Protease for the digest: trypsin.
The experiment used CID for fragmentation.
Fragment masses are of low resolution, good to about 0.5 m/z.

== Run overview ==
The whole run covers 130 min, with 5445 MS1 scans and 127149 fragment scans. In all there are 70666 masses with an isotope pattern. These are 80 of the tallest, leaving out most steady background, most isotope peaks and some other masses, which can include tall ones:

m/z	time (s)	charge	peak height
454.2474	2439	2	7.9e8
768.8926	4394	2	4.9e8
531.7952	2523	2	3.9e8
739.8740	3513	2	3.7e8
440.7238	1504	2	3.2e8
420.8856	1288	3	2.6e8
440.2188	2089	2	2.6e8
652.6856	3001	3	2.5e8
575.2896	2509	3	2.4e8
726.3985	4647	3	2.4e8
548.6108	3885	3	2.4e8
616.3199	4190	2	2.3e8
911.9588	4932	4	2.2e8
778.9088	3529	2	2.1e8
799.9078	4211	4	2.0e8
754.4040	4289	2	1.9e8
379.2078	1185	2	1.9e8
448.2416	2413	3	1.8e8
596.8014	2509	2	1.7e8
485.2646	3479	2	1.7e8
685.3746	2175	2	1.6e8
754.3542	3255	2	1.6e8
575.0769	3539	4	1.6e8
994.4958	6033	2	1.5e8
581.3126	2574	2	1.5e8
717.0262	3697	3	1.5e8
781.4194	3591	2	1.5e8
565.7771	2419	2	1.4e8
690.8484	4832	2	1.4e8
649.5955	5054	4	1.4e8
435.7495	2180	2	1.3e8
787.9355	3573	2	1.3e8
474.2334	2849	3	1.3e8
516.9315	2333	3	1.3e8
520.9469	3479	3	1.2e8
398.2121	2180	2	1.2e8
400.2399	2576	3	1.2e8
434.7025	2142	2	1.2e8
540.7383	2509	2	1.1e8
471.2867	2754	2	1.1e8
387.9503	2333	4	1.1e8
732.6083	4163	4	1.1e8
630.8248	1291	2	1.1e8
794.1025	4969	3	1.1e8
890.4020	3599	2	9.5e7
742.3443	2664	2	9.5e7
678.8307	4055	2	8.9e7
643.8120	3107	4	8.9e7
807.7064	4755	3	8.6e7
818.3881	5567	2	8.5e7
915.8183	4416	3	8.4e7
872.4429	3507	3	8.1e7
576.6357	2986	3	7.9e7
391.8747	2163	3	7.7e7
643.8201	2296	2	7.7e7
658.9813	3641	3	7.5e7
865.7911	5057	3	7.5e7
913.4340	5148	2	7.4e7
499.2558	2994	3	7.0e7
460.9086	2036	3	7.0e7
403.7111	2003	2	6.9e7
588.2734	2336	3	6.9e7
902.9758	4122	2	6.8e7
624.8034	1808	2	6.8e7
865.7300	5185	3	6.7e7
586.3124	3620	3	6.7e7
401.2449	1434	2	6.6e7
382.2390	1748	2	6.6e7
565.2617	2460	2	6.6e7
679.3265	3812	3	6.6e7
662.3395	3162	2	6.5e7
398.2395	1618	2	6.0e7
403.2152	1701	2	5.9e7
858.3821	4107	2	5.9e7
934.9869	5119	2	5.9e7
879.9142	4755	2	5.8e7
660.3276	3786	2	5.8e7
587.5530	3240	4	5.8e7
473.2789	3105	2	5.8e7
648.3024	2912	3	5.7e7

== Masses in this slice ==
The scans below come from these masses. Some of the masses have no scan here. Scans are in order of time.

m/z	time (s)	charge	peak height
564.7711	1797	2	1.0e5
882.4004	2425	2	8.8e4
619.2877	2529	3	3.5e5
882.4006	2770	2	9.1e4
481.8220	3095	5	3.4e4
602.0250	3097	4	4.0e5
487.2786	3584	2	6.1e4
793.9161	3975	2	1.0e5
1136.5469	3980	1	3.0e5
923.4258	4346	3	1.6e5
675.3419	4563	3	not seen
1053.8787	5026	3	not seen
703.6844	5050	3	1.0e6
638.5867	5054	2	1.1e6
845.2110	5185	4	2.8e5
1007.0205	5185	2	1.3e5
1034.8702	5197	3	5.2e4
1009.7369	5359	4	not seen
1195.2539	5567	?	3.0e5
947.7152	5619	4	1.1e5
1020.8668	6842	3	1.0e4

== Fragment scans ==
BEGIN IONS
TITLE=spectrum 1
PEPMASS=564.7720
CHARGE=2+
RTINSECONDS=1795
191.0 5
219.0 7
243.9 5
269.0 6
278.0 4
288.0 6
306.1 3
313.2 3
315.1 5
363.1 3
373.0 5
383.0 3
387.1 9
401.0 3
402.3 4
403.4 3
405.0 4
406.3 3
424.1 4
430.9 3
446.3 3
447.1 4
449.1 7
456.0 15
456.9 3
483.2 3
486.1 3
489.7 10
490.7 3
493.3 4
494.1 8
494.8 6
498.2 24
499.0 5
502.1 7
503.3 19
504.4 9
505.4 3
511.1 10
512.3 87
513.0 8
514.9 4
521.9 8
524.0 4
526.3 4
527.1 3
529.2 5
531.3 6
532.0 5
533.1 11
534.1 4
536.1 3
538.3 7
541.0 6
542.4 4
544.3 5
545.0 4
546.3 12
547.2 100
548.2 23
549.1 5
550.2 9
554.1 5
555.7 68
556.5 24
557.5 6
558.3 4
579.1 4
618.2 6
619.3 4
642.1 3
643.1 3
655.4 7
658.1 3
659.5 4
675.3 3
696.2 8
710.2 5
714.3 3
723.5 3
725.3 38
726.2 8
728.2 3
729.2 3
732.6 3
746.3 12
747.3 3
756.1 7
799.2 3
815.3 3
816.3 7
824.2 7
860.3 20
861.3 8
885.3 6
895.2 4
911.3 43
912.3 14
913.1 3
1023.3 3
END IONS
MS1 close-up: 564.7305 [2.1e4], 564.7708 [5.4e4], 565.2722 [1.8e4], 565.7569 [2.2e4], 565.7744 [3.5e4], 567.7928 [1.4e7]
Candidate: KALSSMGANYS, 98%
Interpreted peaks: y2 (269.0) | b3 (313.2) | y5-NH3 (494.1) | y5 (511.1) | b10^2 (512.3) | precursor-H2O^2 (555.7) | b6 (618.2) | y6 (642.1) | b7 (675.3) | b8 (746.3) | b8+i (747.3) | y8 (816.3) | b9 (860.3) | b9+i (861.3)

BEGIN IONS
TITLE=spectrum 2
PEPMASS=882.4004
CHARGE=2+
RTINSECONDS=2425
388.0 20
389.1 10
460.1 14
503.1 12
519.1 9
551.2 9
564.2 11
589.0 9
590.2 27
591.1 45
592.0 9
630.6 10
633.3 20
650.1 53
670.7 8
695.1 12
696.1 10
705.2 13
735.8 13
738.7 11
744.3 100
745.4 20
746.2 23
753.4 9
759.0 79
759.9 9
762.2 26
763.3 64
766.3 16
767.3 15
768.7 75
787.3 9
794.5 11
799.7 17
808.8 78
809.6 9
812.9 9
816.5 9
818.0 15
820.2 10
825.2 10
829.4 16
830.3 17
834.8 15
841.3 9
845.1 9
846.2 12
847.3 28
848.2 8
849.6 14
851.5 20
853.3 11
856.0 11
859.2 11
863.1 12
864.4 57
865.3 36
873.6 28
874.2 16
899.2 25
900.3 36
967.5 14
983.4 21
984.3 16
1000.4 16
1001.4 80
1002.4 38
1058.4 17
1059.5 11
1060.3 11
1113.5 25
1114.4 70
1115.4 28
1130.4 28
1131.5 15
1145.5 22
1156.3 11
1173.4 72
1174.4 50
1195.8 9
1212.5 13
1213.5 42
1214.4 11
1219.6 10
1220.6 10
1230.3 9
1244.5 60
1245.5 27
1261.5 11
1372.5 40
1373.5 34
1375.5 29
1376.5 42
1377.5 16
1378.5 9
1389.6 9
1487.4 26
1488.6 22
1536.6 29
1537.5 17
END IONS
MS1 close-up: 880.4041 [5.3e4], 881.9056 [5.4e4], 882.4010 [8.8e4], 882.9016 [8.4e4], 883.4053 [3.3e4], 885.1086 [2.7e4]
Candidate: NIC[+57.0215]YVITHGDAKDQ[+0.9840]E, 35%
Interpreted peaks: b3 (388.0) | y4-NH3 (503.1) | b4 (551.2) | y5 (591.1) | y5+i (592.0) | b5 (650.1) | b13^2 (744.3) | b6-NH3 or y7-NH3 (746.2) | y7 or b6 (763.3) | y13^2 (768.7) | b14^2 (808.8) | b7-H2O (846.2) | b7-NH3 (847.3) | b7-NH3+i (848.2) | b7 (864.4) | b7+i (865.3) | precursor-H2O^2 (873.6) | y8 (900.3) | b8-H2O (983.4) | y9 or b8 (1001.4) | b9 (1058.4) | b9+i (1059.5) | y10 (1114.4) | y10+i (1115.4) | b10 (1173.4) | b10+i (1174.4) | y11 (1213.5) | y11+i (1214.4) | b11 (1244.5) | b11+i (1245.5) | b12 (1372.5) | b12+i (1373.5) | y12 (1376.5) | y12+i (1377.5) | y13 (1536.6) | y13+i (1537.5)

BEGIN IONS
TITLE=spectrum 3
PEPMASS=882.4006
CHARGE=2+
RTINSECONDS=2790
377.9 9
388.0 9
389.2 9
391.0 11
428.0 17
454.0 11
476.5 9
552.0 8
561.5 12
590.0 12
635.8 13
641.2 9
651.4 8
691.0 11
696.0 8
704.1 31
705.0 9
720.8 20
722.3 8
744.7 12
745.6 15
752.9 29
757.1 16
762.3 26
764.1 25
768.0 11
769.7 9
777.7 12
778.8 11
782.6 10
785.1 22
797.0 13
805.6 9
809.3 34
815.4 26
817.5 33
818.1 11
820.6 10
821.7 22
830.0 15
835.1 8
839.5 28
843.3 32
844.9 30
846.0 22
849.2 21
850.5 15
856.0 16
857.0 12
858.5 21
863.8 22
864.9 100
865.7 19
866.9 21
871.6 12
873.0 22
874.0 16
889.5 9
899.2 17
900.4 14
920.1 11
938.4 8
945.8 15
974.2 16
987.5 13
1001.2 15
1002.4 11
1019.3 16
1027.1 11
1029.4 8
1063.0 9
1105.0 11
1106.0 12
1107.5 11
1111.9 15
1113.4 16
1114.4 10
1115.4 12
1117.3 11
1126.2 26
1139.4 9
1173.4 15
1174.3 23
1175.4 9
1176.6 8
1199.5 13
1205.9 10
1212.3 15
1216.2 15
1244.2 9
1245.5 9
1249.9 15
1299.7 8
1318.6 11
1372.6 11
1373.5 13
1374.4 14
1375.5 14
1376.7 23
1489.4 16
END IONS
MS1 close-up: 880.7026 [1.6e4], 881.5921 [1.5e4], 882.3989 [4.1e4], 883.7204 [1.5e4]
Candidate: N[+0.9840]IC[+57.0215]YVITHGDAKDQE, 98%
Interpreted peaks: y3 (391.0) | b4 (552.0) | y5 (590.0) | y7 (762.3) | b6 (764.1) | b14^2 (809.3) | y8 (899.2) | y10 (1113.4) | y10+i (1114.4) | b10 (1174.3) | b10+i (1175.4) | y11 (1212.3) | b11 (1245.5) | b12 (1373.5)

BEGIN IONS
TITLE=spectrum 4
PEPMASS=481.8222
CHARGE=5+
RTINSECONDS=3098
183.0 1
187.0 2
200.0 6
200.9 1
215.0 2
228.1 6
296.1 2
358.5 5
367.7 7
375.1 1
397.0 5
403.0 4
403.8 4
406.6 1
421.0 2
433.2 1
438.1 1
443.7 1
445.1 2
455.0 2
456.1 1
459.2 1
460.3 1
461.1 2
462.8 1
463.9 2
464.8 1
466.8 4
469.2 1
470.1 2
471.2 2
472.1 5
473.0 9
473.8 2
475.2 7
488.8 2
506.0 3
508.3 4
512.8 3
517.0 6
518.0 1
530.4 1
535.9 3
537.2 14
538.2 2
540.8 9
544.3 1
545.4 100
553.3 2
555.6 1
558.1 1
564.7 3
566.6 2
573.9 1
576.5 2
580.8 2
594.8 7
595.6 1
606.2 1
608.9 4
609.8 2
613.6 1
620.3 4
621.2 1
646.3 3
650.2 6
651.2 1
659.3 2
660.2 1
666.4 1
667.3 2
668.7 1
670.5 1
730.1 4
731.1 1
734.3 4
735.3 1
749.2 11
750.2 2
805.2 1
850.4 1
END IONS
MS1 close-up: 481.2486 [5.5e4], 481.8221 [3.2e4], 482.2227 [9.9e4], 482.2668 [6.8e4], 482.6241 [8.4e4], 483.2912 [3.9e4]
Candidate: NILGHYVGSFEDPYHTHC[+57.0215]MK, 90%
Interpreted peaks: b2 (228.1) | y13^3 or y8^2 (537.2)

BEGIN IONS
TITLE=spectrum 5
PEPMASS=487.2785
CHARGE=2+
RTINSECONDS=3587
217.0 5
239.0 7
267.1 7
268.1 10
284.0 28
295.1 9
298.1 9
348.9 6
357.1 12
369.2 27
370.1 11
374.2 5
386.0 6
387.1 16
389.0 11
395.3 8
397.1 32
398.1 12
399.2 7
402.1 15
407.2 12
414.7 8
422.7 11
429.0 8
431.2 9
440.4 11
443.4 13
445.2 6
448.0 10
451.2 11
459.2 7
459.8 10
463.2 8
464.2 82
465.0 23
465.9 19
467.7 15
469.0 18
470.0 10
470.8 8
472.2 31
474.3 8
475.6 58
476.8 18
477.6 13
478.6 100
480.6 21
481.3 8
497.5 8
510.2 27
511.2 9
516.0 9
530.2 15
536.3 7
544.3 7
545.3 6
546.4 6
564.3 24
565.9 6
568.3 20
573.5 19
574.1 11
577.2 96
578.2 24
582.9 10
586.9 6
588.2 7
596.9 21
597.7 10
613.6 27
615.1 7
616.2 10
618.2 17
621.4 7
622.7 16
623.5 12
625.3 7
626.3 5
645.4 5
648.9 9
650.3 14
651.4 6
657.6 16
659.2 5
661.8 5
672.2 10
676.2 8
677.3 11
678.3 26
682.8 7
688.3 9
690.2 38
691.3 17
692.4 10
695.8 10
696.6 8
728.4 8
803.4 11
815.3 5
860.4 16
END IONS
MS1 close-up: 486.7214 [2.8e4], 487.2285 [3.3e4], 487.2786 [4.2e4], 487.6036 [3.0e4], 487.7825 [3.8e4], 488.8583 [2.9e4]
Candidate: LGLLLDCAR, 99%
Interpreted peaks: b3 (284.0) | y3 (348.9) | b4 (397.1) | y4 (464.2) | y4+i (465.0) | precursor-H2O^2 (478.6) | b5 (510.2) | b5+i (511.2) | y5 (577.2) | y5+i (578.2) | b6 (625.3) | y6-H2O (672.2) | y6 (690.2) | y6+i (691.3) | b7 (728.4) | y7 (803.4) | y8 (860.4)

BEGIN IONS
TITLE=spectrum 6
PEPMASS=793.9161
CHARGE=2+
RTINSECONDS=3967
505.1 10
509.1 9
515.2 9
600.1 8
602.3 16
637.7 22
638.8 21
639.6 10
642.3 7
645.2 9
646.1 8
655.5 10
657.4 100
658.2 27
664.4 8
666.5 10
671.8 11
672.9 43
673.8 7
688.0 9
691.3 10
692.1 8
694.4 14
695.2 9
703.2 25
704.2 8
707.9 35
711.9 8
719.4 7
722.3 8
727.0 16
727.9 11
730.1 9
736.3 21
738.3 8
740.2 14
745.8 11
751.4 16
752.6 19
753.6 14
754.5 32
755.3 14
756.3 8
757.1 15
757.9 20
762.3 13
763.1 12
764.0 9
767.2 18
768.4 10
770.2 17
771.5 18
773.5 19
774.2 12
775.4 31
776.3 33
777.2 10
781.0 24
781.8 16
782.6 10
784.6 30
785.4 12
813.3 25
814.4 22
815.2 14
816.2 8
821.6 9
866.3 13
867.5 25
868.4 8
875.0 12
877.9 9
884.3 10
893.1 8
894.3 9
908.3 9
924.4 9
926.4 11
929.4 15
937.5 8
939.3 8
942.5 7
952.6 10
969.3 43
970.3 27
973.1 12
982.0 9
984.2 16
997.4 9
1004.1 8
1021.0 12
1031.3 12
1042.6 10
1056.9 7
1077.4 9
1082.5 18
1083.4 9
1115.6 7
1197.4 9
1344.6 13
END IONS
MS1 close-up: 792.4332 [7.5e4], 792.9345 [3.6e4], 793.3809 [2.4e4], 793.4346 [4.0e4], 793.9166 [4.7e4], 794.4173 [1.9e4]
Candidate: IEFDICYTSVLKR, 90%
Interpreted peaks: b4 (505.1) | y4 (515.2) | b5-H2O (600.1) | y5 (602.3) | y11^2 (672.9) | y6 or b6-H2O (703.2) | precursor-H2O^2 (784.6) | y7 or b7-H2O (866.3) | b7 (884.3) | y8 (969.3) | y8+i (970.3) | y9 (1082.5) | y9+i (1083.4) | y10 (1197.4) | y11 (1344.6)

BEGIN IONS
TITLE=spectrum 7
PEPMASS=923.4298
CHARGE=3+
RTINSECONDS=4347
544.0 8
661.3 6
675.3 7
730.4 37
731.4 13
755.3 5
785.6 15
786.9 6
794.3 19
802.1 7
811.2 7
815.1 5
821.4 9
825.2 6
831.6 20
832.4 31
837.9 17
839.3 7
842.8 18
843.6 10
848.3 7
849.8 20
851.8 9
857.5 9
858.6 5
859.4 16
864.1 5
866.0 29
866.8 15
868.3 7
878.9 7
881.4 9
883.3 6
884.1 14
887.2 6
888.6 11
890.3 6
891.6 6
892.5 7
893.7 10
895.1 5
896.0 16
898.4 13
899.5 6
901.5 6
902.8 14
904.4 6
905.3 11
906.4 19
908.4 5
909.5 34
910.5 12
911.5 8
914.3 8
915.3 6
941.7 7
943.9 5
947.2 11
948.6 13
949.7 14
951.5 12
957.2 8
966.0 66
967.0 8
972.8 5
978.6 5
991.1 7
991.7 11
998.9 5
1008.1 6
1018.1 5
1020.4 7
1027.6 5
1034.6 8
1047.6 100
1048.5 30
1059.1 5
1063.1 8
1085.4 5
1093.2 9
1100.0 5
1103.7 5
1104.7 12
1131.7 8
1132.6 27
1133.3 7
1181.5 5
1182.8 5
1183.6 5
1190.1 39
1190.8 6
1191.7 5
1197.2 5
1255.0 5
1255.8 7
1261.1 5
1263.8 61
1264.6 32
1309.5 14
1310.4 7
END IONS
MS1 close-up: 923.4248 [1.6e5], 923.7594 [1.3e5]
Candidate: LEFDGLYITEQPEDDDVKGQWDR, 99%
Interpreted peaks: y5 (661.3) | b6 (675.3) | y12^2 (730.4) | y13^2 (794.3) | y21^3 (842.8) | y14^2 (859.4) | y7 (888.6) | y15^2 (909.5) | b8 (951.5) | y16^2 (966.0) | b9-H2O (1034.6) | y17^2 (1047.6) | y19^2 (1132.6) | y20^2 (1190.1) | y21^2 (1263.8) | b11 (1309.5) | b11+i (1310.4)

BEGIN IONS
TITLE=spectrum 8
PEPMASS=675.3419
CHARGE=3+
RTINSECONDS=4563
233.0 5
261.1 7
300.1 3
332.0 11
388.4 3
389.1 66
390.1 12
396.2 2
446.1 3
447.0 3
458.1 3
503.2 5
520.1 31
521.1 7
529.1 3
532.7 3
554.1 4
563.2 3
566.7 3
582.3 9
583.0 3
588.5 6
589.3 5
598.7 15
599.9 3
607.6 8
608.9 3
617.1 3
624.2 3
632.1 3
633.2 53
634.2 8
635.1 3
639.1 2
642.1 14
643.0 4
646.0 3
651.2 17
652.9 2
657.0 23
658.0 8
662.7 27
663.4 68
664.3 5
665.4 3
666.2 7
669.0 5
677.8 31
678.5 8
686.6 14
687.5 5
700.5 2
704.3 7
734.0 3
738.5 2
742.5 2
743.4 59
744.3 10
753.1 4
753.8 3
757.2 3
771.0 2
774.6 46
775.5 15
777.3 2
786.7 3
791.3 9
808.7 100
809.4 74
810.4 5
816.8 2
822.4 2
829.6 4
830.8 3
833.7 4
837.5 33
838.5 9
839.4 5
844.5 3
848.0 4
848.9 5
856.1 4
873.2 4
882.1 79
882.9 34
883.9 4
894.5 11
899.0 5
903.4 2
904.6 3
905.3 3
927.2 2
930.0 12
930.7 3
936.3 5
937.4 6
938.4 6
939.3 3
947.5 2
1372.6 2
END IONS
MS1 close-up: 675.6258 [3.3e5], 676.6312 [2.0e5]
Candidate: TLSRFGIQPC[+57.0215]SIC[+57.0215]LGDAK isolated at M+1, 98%
Interpreted peaks: b6^2 or y6^2 (332.0) | y7^2 (389.1) | y6 (663.4) | y6+i (664.3) | y14-H2O^2 (774.6) | b14-H2O^2 (808.7) | b16-H2O^2 (894.5) | b17-H2O^2 (930.0)

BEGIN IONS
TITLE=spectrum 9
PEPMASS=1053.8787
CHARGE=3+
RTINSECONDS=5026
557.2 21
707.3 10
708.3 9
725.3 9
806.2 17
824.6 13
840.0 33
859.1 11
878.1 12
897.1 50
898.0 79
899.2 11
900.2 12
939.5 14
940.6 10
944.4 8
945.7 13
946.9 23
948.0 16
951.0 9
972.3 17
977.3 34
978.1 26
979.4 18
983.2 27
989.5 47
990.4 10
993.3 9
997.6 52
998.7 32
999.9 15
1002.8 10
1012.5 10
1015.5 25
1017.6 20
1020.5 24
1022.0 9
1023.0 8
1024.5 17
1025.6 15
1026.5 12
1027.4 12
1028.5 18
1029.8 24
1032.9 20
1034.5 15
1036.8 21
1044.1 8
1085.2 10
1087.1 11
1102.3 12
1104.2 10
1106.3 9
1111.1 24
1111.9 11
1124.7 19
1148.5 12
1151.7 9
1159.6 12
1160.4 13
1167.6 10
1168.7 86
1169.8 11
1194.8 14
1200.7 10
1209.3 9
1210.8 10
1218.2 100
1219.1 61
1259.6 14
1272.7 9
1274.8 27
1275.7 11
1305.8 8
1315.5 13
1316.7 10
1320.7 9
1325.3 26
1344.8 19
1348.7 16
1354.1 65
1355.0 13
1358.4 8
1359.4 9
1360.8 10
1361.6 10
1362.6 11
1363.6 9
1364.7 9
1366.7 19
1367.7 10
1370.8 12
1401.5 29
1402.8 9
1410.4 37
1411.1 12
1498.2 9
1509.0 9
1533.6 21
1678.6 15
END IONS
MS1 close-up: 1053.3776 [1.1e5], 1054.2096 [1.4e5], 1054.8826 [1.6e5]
Candidate: VIQLGTLVDNLTVDPATGDILAGC[+57.0215]HPNPMK, 90%
Interpreted peaks: b8 (824.6) | y16^2 (840.0) | y17^2 or y26-H2O^3 (897.1) | b9 (939.5) | b9+i (940.6) | y18^2 (946.9) | y19^2 (997.6) | y10 (1124.7) | y22^2 (1168.7) | y23^2 (1218.2) | y24^2 (1274.8) | y25^2 (1325.3) | y26^2 (1354.1) | b13 (1366.7) | b13+i (1367.7) | y27^2 (1410.4)

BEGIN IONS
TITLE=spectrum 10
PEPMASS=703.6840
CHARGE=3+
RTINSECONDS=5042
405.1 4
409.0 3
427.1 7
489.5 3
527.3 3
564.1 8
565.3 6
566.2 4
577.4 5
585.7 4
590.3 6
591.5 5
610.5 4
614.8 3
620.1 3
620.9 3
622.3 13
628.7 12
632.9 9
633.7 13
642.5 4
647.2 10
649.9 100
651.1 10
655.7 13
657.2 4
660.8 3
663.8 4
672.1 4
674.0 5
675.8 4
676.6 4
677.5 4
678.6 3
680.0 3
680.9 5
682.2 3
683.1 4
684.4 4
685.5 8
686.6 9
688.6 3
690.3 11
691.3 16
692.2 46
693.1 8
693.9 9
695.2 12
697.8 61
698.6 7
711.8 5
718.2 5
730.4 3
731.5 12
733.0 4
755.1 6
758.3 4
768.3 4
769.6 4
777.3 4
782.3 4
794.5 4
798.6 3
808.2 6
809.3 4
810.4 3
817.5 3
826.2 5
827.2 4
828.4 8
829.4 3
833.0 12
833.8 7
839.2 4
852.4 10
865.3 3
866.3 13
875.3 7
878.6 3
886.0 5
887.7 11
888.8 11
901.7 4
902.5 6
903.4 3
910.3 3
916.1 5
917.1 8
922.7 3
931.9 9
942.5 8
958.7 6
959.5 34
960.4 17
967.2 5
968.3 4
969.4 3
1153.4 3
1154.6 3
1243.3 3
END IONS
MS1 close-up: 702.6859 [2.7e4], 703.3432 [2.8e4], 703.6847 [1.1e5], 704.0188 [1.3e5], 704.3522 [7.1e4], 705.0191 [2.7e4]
Candidate: QPDLFKDIVNMLMHHDR, 99%
Interpreted peaks: y15^3 (628.7) | y10^2 (633.7) | y11^2 (691.3) | y5 (695.2) | precursor-H2O^3 (697.8) | b14-H2O^2 (833.0)

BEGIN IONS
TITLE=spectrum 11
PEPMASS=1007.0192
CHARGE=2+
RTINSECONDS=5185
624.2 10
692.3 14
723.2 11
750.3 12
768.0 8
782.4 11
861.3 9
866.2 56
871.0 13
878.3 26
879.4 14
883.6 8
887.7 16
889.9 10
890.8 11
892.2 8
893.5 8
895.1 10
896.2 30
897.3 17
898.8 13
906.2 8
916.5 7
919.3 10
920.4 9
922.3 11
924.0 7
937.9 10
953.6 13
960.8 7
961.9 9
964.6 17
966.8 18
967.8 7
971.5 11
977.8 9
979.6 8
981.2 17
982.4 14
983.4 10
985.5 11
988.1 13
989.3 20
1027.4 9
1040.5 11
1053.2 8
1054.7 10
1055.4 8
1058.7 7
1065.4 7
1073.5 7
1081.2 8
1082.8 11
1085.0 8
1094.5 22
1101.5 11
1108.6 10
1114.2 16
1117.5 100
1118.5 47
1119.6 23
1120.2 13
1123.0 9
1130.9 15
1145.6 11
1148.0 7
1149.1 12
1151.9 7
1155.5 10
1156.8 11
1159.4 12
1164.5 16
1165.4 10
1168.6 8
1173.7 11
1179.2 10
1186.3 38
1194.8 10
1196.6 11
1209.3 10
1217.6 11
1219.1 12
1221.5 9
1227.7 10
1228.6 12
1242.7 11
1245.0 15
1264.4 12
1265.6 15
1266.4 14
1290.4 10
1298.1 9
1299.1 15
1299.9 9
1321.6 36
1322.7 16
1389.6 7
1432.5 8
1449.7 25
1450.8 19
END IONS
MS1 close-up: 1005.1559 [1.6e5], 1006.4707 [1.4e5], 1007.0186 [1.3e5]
Candidate: LCFTVQGFPTPVVQWYK, 99%
Interpreted peaks: y4 (624.2) | b6 (692.3) | y5 (723.2) | b8 (896.2) | b8+i (897.3) | y7 (919.3) | b10 (1094.5) | y9 (1117.5) | y9+i (1118.5) | y11 (1321.6) | y11+i (1322.7) | b13 (1389.6) | y12 (1449.7) | y12+i (1450.8)

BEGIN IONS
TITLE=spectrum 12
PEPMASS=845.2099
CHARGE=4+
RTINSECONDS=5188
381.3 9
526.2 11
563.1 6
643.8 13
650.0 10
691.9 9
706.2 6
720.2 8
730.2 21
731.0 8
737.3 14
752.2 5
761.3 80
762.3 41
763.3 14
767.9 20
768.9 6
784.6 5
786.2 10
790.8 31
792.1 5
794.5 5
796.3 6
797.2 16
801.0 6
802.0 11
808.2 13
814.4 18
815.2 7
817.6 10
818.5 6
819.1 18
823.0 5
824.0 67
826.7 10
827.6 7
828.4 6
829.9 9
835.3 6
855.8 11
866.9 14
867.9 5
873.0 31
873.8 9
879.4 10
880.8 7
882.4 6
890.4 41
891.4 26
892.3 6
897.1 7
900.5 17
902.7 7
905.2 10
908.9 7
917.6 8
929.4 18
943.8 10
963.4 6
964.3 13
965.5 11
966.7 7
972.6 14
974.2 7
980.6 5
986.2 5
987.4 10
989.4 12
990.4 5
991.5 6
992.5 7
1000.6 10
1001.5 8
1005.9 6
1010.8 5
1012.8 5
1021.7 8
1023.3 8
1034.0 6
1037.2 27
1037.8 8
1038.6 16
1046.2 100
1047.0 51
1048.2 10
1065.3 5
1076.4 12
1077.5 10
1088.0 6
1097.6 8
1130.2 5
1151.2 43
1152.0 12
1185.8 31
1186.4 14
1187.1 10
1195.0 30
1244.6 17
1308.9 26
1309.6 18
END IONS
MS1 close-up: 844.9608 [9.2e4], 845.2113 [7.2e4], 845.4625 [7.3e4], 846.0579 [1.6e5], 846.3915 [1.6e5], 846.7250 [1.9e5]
Candidate: IFQWQNIHLAGGLHQLSFPLSVEPALGIYK isolated at M+1, 40%; IFQWQN[+0.9840]IHLAGGLHQLSFPLSVEPALGIYK, 20%; IFQWQ[+0.9840]NIHLAGGLHQLSFPLSVEPALGIYK, 10%; IFQ[+0.9840]WQNIHLAGGLHQLSFPLSVEPALGIYK, 10%
Interpreted peaks under the best match: y7^2 (381.3) | y12^2 (643.8) | b19^3 (730.2) | y7 (761.3) | y7+i (762.3) | b20^3 (767.9) | y15^2 (817.6) | b22^3 (829.9) | y8 (890.4) | y8+i (891.4) | b17^2 (972.6) | y9 (989.4) | y9+i (990.4) | b28^3 (1023.3) | b18-H2O^2 (1037.2) | b18^2 (1046.2) | y10 (1076.4) | y10+i (1077.5) | b20^2 (1151.2) | b21-H2O^2 (1185.8) | b21^2 (1195.0) | b22^2 (1244.6) | b23^2 (1308.9)

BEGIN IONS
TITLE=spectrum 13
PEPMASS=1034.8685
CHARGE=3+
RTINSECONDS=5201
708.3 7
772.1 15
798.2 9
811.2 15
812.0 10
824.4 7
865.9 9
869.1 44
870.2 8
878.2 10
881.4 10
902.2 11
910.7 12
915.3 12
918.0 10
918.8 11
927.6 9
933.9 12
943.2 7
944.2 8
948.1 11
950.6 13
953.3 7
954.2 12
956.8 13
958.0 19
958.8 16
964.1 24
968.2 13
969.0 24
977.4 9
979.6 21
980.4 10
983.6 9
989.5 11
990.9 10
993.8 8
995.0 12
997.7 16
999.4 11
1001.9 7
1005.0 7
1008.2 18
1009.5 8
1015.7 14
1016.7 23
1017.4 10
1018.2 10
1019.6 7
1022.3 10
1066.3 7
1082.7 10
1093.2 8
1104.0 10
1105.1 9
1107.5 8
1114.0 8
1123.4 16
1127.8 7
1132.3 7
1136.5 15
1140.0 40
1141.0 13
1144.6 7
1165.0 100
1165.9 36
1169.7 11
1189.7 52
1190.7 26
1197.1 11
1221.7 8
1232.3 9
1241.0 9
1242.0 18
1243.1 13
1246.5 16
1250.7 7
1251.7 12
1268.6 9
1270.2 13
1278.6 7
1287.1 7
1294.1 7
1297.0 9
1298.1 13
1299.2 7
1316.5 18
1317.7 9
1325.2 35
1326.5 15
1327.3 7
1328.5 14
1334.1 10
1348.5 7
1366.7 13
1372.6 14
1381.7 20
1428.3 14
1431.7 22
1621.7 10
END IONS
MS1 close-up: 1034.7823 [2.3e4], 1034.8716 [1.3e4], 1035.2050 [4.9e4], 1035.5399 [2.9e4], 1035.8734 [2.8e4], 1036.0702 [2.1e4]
Relative to scan 9, the neutral mass is about 57.03 Da lighter. Shared peaks include scan 9's b8 and b13. Moved by the same mass, divided by the ion's charge: that scan's y19^2 to 969.0, y22^2 to 1140.0, y23^2 to 1189.7, y26^2 to 1325.2, y27^2 to 1381.7.
Candidate: VIQLGTLVDNLTVDPATGDILAGCHPNPMK, 90%
Interpreted peaks: b8 (824.4) | y17^2 (869.1) | y19^2 (969.0) | y29^3 (1001.9) | b21-H2O^2 (1066.3) | y21^2 (1082.7) | y22^2 (1140.0) | y23^2 (1189.7) | y12-NH3 (1278.6) | y26^2 (1325.2) | b13 (1366.7) | y27^2 (1381.7) | y16 (1621.7)

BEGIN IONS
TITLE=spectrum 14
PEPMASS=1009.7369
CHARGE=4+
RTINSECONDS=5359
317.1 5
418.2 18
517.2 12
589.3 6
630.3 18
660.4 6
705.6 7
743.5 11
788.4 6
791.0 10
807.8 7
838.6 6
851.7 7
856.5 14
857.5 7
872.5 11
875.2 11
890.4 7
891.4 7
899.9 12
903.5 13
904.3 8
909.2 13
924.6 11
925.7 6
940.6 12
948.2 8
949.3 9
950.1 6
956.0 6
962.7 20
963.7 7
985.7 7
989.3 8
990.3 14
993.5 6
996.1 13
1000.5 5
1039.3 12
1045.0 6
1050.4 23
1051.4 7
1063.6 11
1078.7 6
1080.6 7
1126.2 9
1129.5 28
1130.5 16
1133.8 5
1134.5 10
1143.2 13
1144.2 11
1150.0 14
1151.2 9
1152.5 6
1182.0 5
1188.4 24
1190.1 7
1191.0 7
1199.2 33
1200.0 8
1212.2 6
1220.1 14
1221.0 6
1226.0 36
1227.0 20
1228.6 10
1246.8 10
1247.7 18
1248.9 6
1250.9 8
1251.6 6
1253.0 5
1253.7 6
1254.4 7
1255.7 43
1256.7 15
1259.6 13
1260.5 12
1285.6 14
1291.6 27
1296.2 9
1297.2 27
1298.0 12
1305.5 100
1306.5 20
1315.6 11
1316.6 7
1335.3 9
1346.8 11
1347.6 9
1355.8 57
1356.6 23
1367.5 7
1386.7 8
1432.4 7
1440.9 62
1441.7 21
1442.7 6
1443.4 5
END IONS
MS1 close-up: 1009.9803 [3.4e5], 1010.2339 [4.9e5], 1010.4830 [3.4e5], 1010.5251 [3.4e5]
Candidate: EDGTWGTEHREPAFPFQPGSITEVCITFDQADLTIK, 90%
Interpreted peaks: y6 (660.4) | y7 (788.4) | y8 (903.5) | y8+i (904.3) | b26^3 (962.7) | b17^2 (993.5) | y9 (1050.4) | y9+i (1051.4) | y10-NH3 (1134.5) | b31^3 or y31^3 (1150.0) | b10-NH3 (1152.5) | b32^3 (1188.4) | b33^3 (1226.0) | y11-NH3 (1247.7) | b23^2 or y23^2 (1285.6) | b24^2 (1335.3) | b25^2 (1386.7) | b26^2 (1443.4)

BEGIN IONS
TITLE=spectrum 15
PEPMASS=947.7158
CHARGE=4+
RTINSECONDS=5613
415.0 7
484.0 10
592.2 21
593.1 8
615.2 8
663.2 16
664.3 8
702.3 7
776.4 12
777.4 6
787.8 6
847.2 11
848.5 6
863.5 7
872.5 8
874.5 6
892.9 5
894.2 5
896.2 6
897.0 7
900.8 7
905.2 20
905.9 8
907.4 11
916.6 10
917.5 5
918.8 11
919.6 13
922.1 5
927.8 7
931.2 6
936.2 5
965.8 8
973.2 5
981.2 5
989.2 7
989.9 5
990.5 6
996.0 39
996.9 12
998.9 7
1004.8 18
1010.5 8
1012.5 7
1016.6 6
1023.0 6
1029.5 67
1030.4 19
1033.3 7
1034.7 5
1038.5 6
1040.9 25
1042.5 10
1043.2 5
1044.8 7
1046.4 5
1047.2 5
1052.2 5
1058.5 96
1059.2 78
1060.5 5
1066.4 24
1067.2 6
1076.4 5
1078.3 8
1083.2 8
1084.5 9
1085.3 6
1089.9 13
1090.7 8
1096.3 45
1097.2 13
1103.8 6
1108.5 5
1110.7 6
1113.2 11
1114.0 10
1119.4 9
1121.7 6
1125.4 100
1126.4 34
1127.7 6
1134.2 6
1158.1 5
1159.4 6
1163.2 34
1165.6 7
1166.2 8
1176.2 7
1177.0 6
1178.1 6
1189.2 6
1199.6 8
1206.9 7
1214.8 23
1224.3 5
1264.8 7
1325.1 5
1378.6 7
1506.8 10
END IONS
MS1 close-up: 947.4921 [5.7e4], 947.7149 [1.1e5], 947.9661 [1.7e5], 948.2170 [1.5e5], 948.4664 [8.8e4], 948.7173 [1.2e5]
Candidate: GLMISLSTDDPMQFHFTKEPLMEEYAIAAQVFK, 99%
Interpreted peaks: b4 (415.0) | y5 (592.2) | y5+i (593.1) | b6 (615.2) | y6 (663.2) | y6+i (664.3) | b7 (702.3) | y7 (776.4) | y7+i (777.4) | y8 (847.2) | y25^3 (996.0) | b26^3 (1004.8) | y9 (1010.5) | y26^3 (1029.5) | b10 (1033.3) | b27^3 (1042.5) | y18^2 or y27^3 (1058.5) | b28^3 (1066.4) | b19^2 or b29^3 (1089.9) | y28^3 (1096.3) | y29^3 (1125.4) | y30^3 (1163.2) | b32^3 (1214.8) | b23^2 (1325.1) | b26^2 (1506.8)

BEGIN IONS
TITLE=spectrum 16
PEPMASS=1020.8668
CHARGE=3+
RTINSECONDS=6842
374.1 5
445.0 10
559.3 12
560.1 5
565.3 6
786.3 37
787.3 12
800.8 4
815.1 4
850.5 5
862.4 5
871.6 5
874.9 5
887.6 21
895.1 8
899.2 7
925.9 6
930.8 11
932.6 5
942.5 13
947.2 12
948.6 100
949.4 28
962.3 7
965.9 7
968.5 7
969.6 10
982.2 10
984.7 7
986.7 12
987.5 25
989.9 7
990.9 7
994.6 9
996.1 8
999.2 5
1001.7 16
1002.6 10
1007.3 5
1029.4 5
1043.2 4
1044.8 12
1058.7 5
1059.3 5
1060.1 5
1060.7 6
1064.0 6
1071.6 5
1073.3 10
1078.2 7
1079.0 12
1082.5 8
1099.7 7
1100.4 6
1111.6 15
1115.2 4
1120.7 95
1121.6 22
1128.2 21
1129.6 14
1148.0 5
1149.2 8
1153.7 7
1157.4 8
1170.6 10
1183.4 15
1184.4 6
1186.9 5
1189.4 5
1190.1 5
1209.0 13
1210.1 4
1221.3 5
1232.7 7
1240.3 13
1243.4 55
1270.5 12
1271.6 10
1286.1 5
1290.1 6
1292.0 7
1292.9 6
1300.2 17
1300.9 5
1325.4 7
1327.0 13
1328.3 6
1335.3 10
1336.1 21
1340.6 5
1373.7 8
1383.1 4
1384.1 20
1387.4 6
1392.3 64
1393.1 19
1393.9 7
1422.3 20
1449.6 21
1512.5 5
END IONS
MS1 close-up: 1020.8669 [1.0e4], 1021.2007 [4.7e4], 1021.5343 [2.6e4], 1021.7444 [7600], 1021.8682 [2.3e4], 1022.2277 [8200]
Candidate: ASGSSAPSSTPGTVSLSTARTTPAPGTATSVKK, 90%
Interpreted peaks: y9^2 (445.0) | y10-NH3 (942.5) | b12 (987.5) | y25^2 (1209.0) | y26-H2O^2 (1243.4) | b30-H2O^2 (1335.3) | y28^2 or b30-NH3^2 (1336.1) | b31^2 (1393.9)

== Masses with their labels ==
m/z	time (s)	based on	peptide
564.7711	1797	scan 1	KALSSMGANYS
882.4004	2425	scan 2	NIC[+57.0215]YVITHGDAKDQ[+0.9840]E (only a guess)
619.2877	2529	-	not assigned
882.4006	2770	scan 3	N[+0.9840]IC[+57.0215]YVITHGDAKDQE
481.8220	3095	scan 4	NILGHYVGSFEDPYHTHC[+57.0215]MK
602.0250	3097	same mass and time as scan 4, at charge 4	NILGHYVGSFEDPYHTHC[+57.0215]MK
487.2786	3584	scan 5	LGLLLDCAR
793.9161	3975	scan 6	IEFDICYTSVLKR
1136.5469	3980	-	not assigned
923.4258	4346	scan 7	LEFDGLYITEQPEDDDVKGQWDR
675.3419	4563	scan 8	TLSRFGIQPC[+57.0215]SIC[+57.0215]LGDAK isolated at M+1
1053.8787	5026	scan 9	VIQLGTLVDNLTVDPATGDILAGC[+57.0215]HPNPMK
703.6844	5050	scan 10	QPDLFKDIVNMLMHHDR
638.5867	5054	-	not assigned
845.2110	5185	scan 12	IFQWQNIHLAGGLHQLSFPLSVEPALGIYK isolated at M+1 (modification uncertain)
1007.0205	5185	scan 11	LCFTVQGFPTPVVQWYK
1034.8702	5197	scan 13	VIQLGTLVDNLTVDPATGDILAGCHPNPMK
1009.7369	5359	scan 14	EDGTWGTEHREPAFPFQPGSITEVCITFDQADLTIK
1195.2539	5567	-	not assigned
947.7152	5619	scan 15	GLMISLSTDDPMQFHFTKEPLMEEYAIAAQVFK
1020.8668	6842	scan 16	ASGSSAPSSTPGTVSLSTARTTPAPGTATSVKK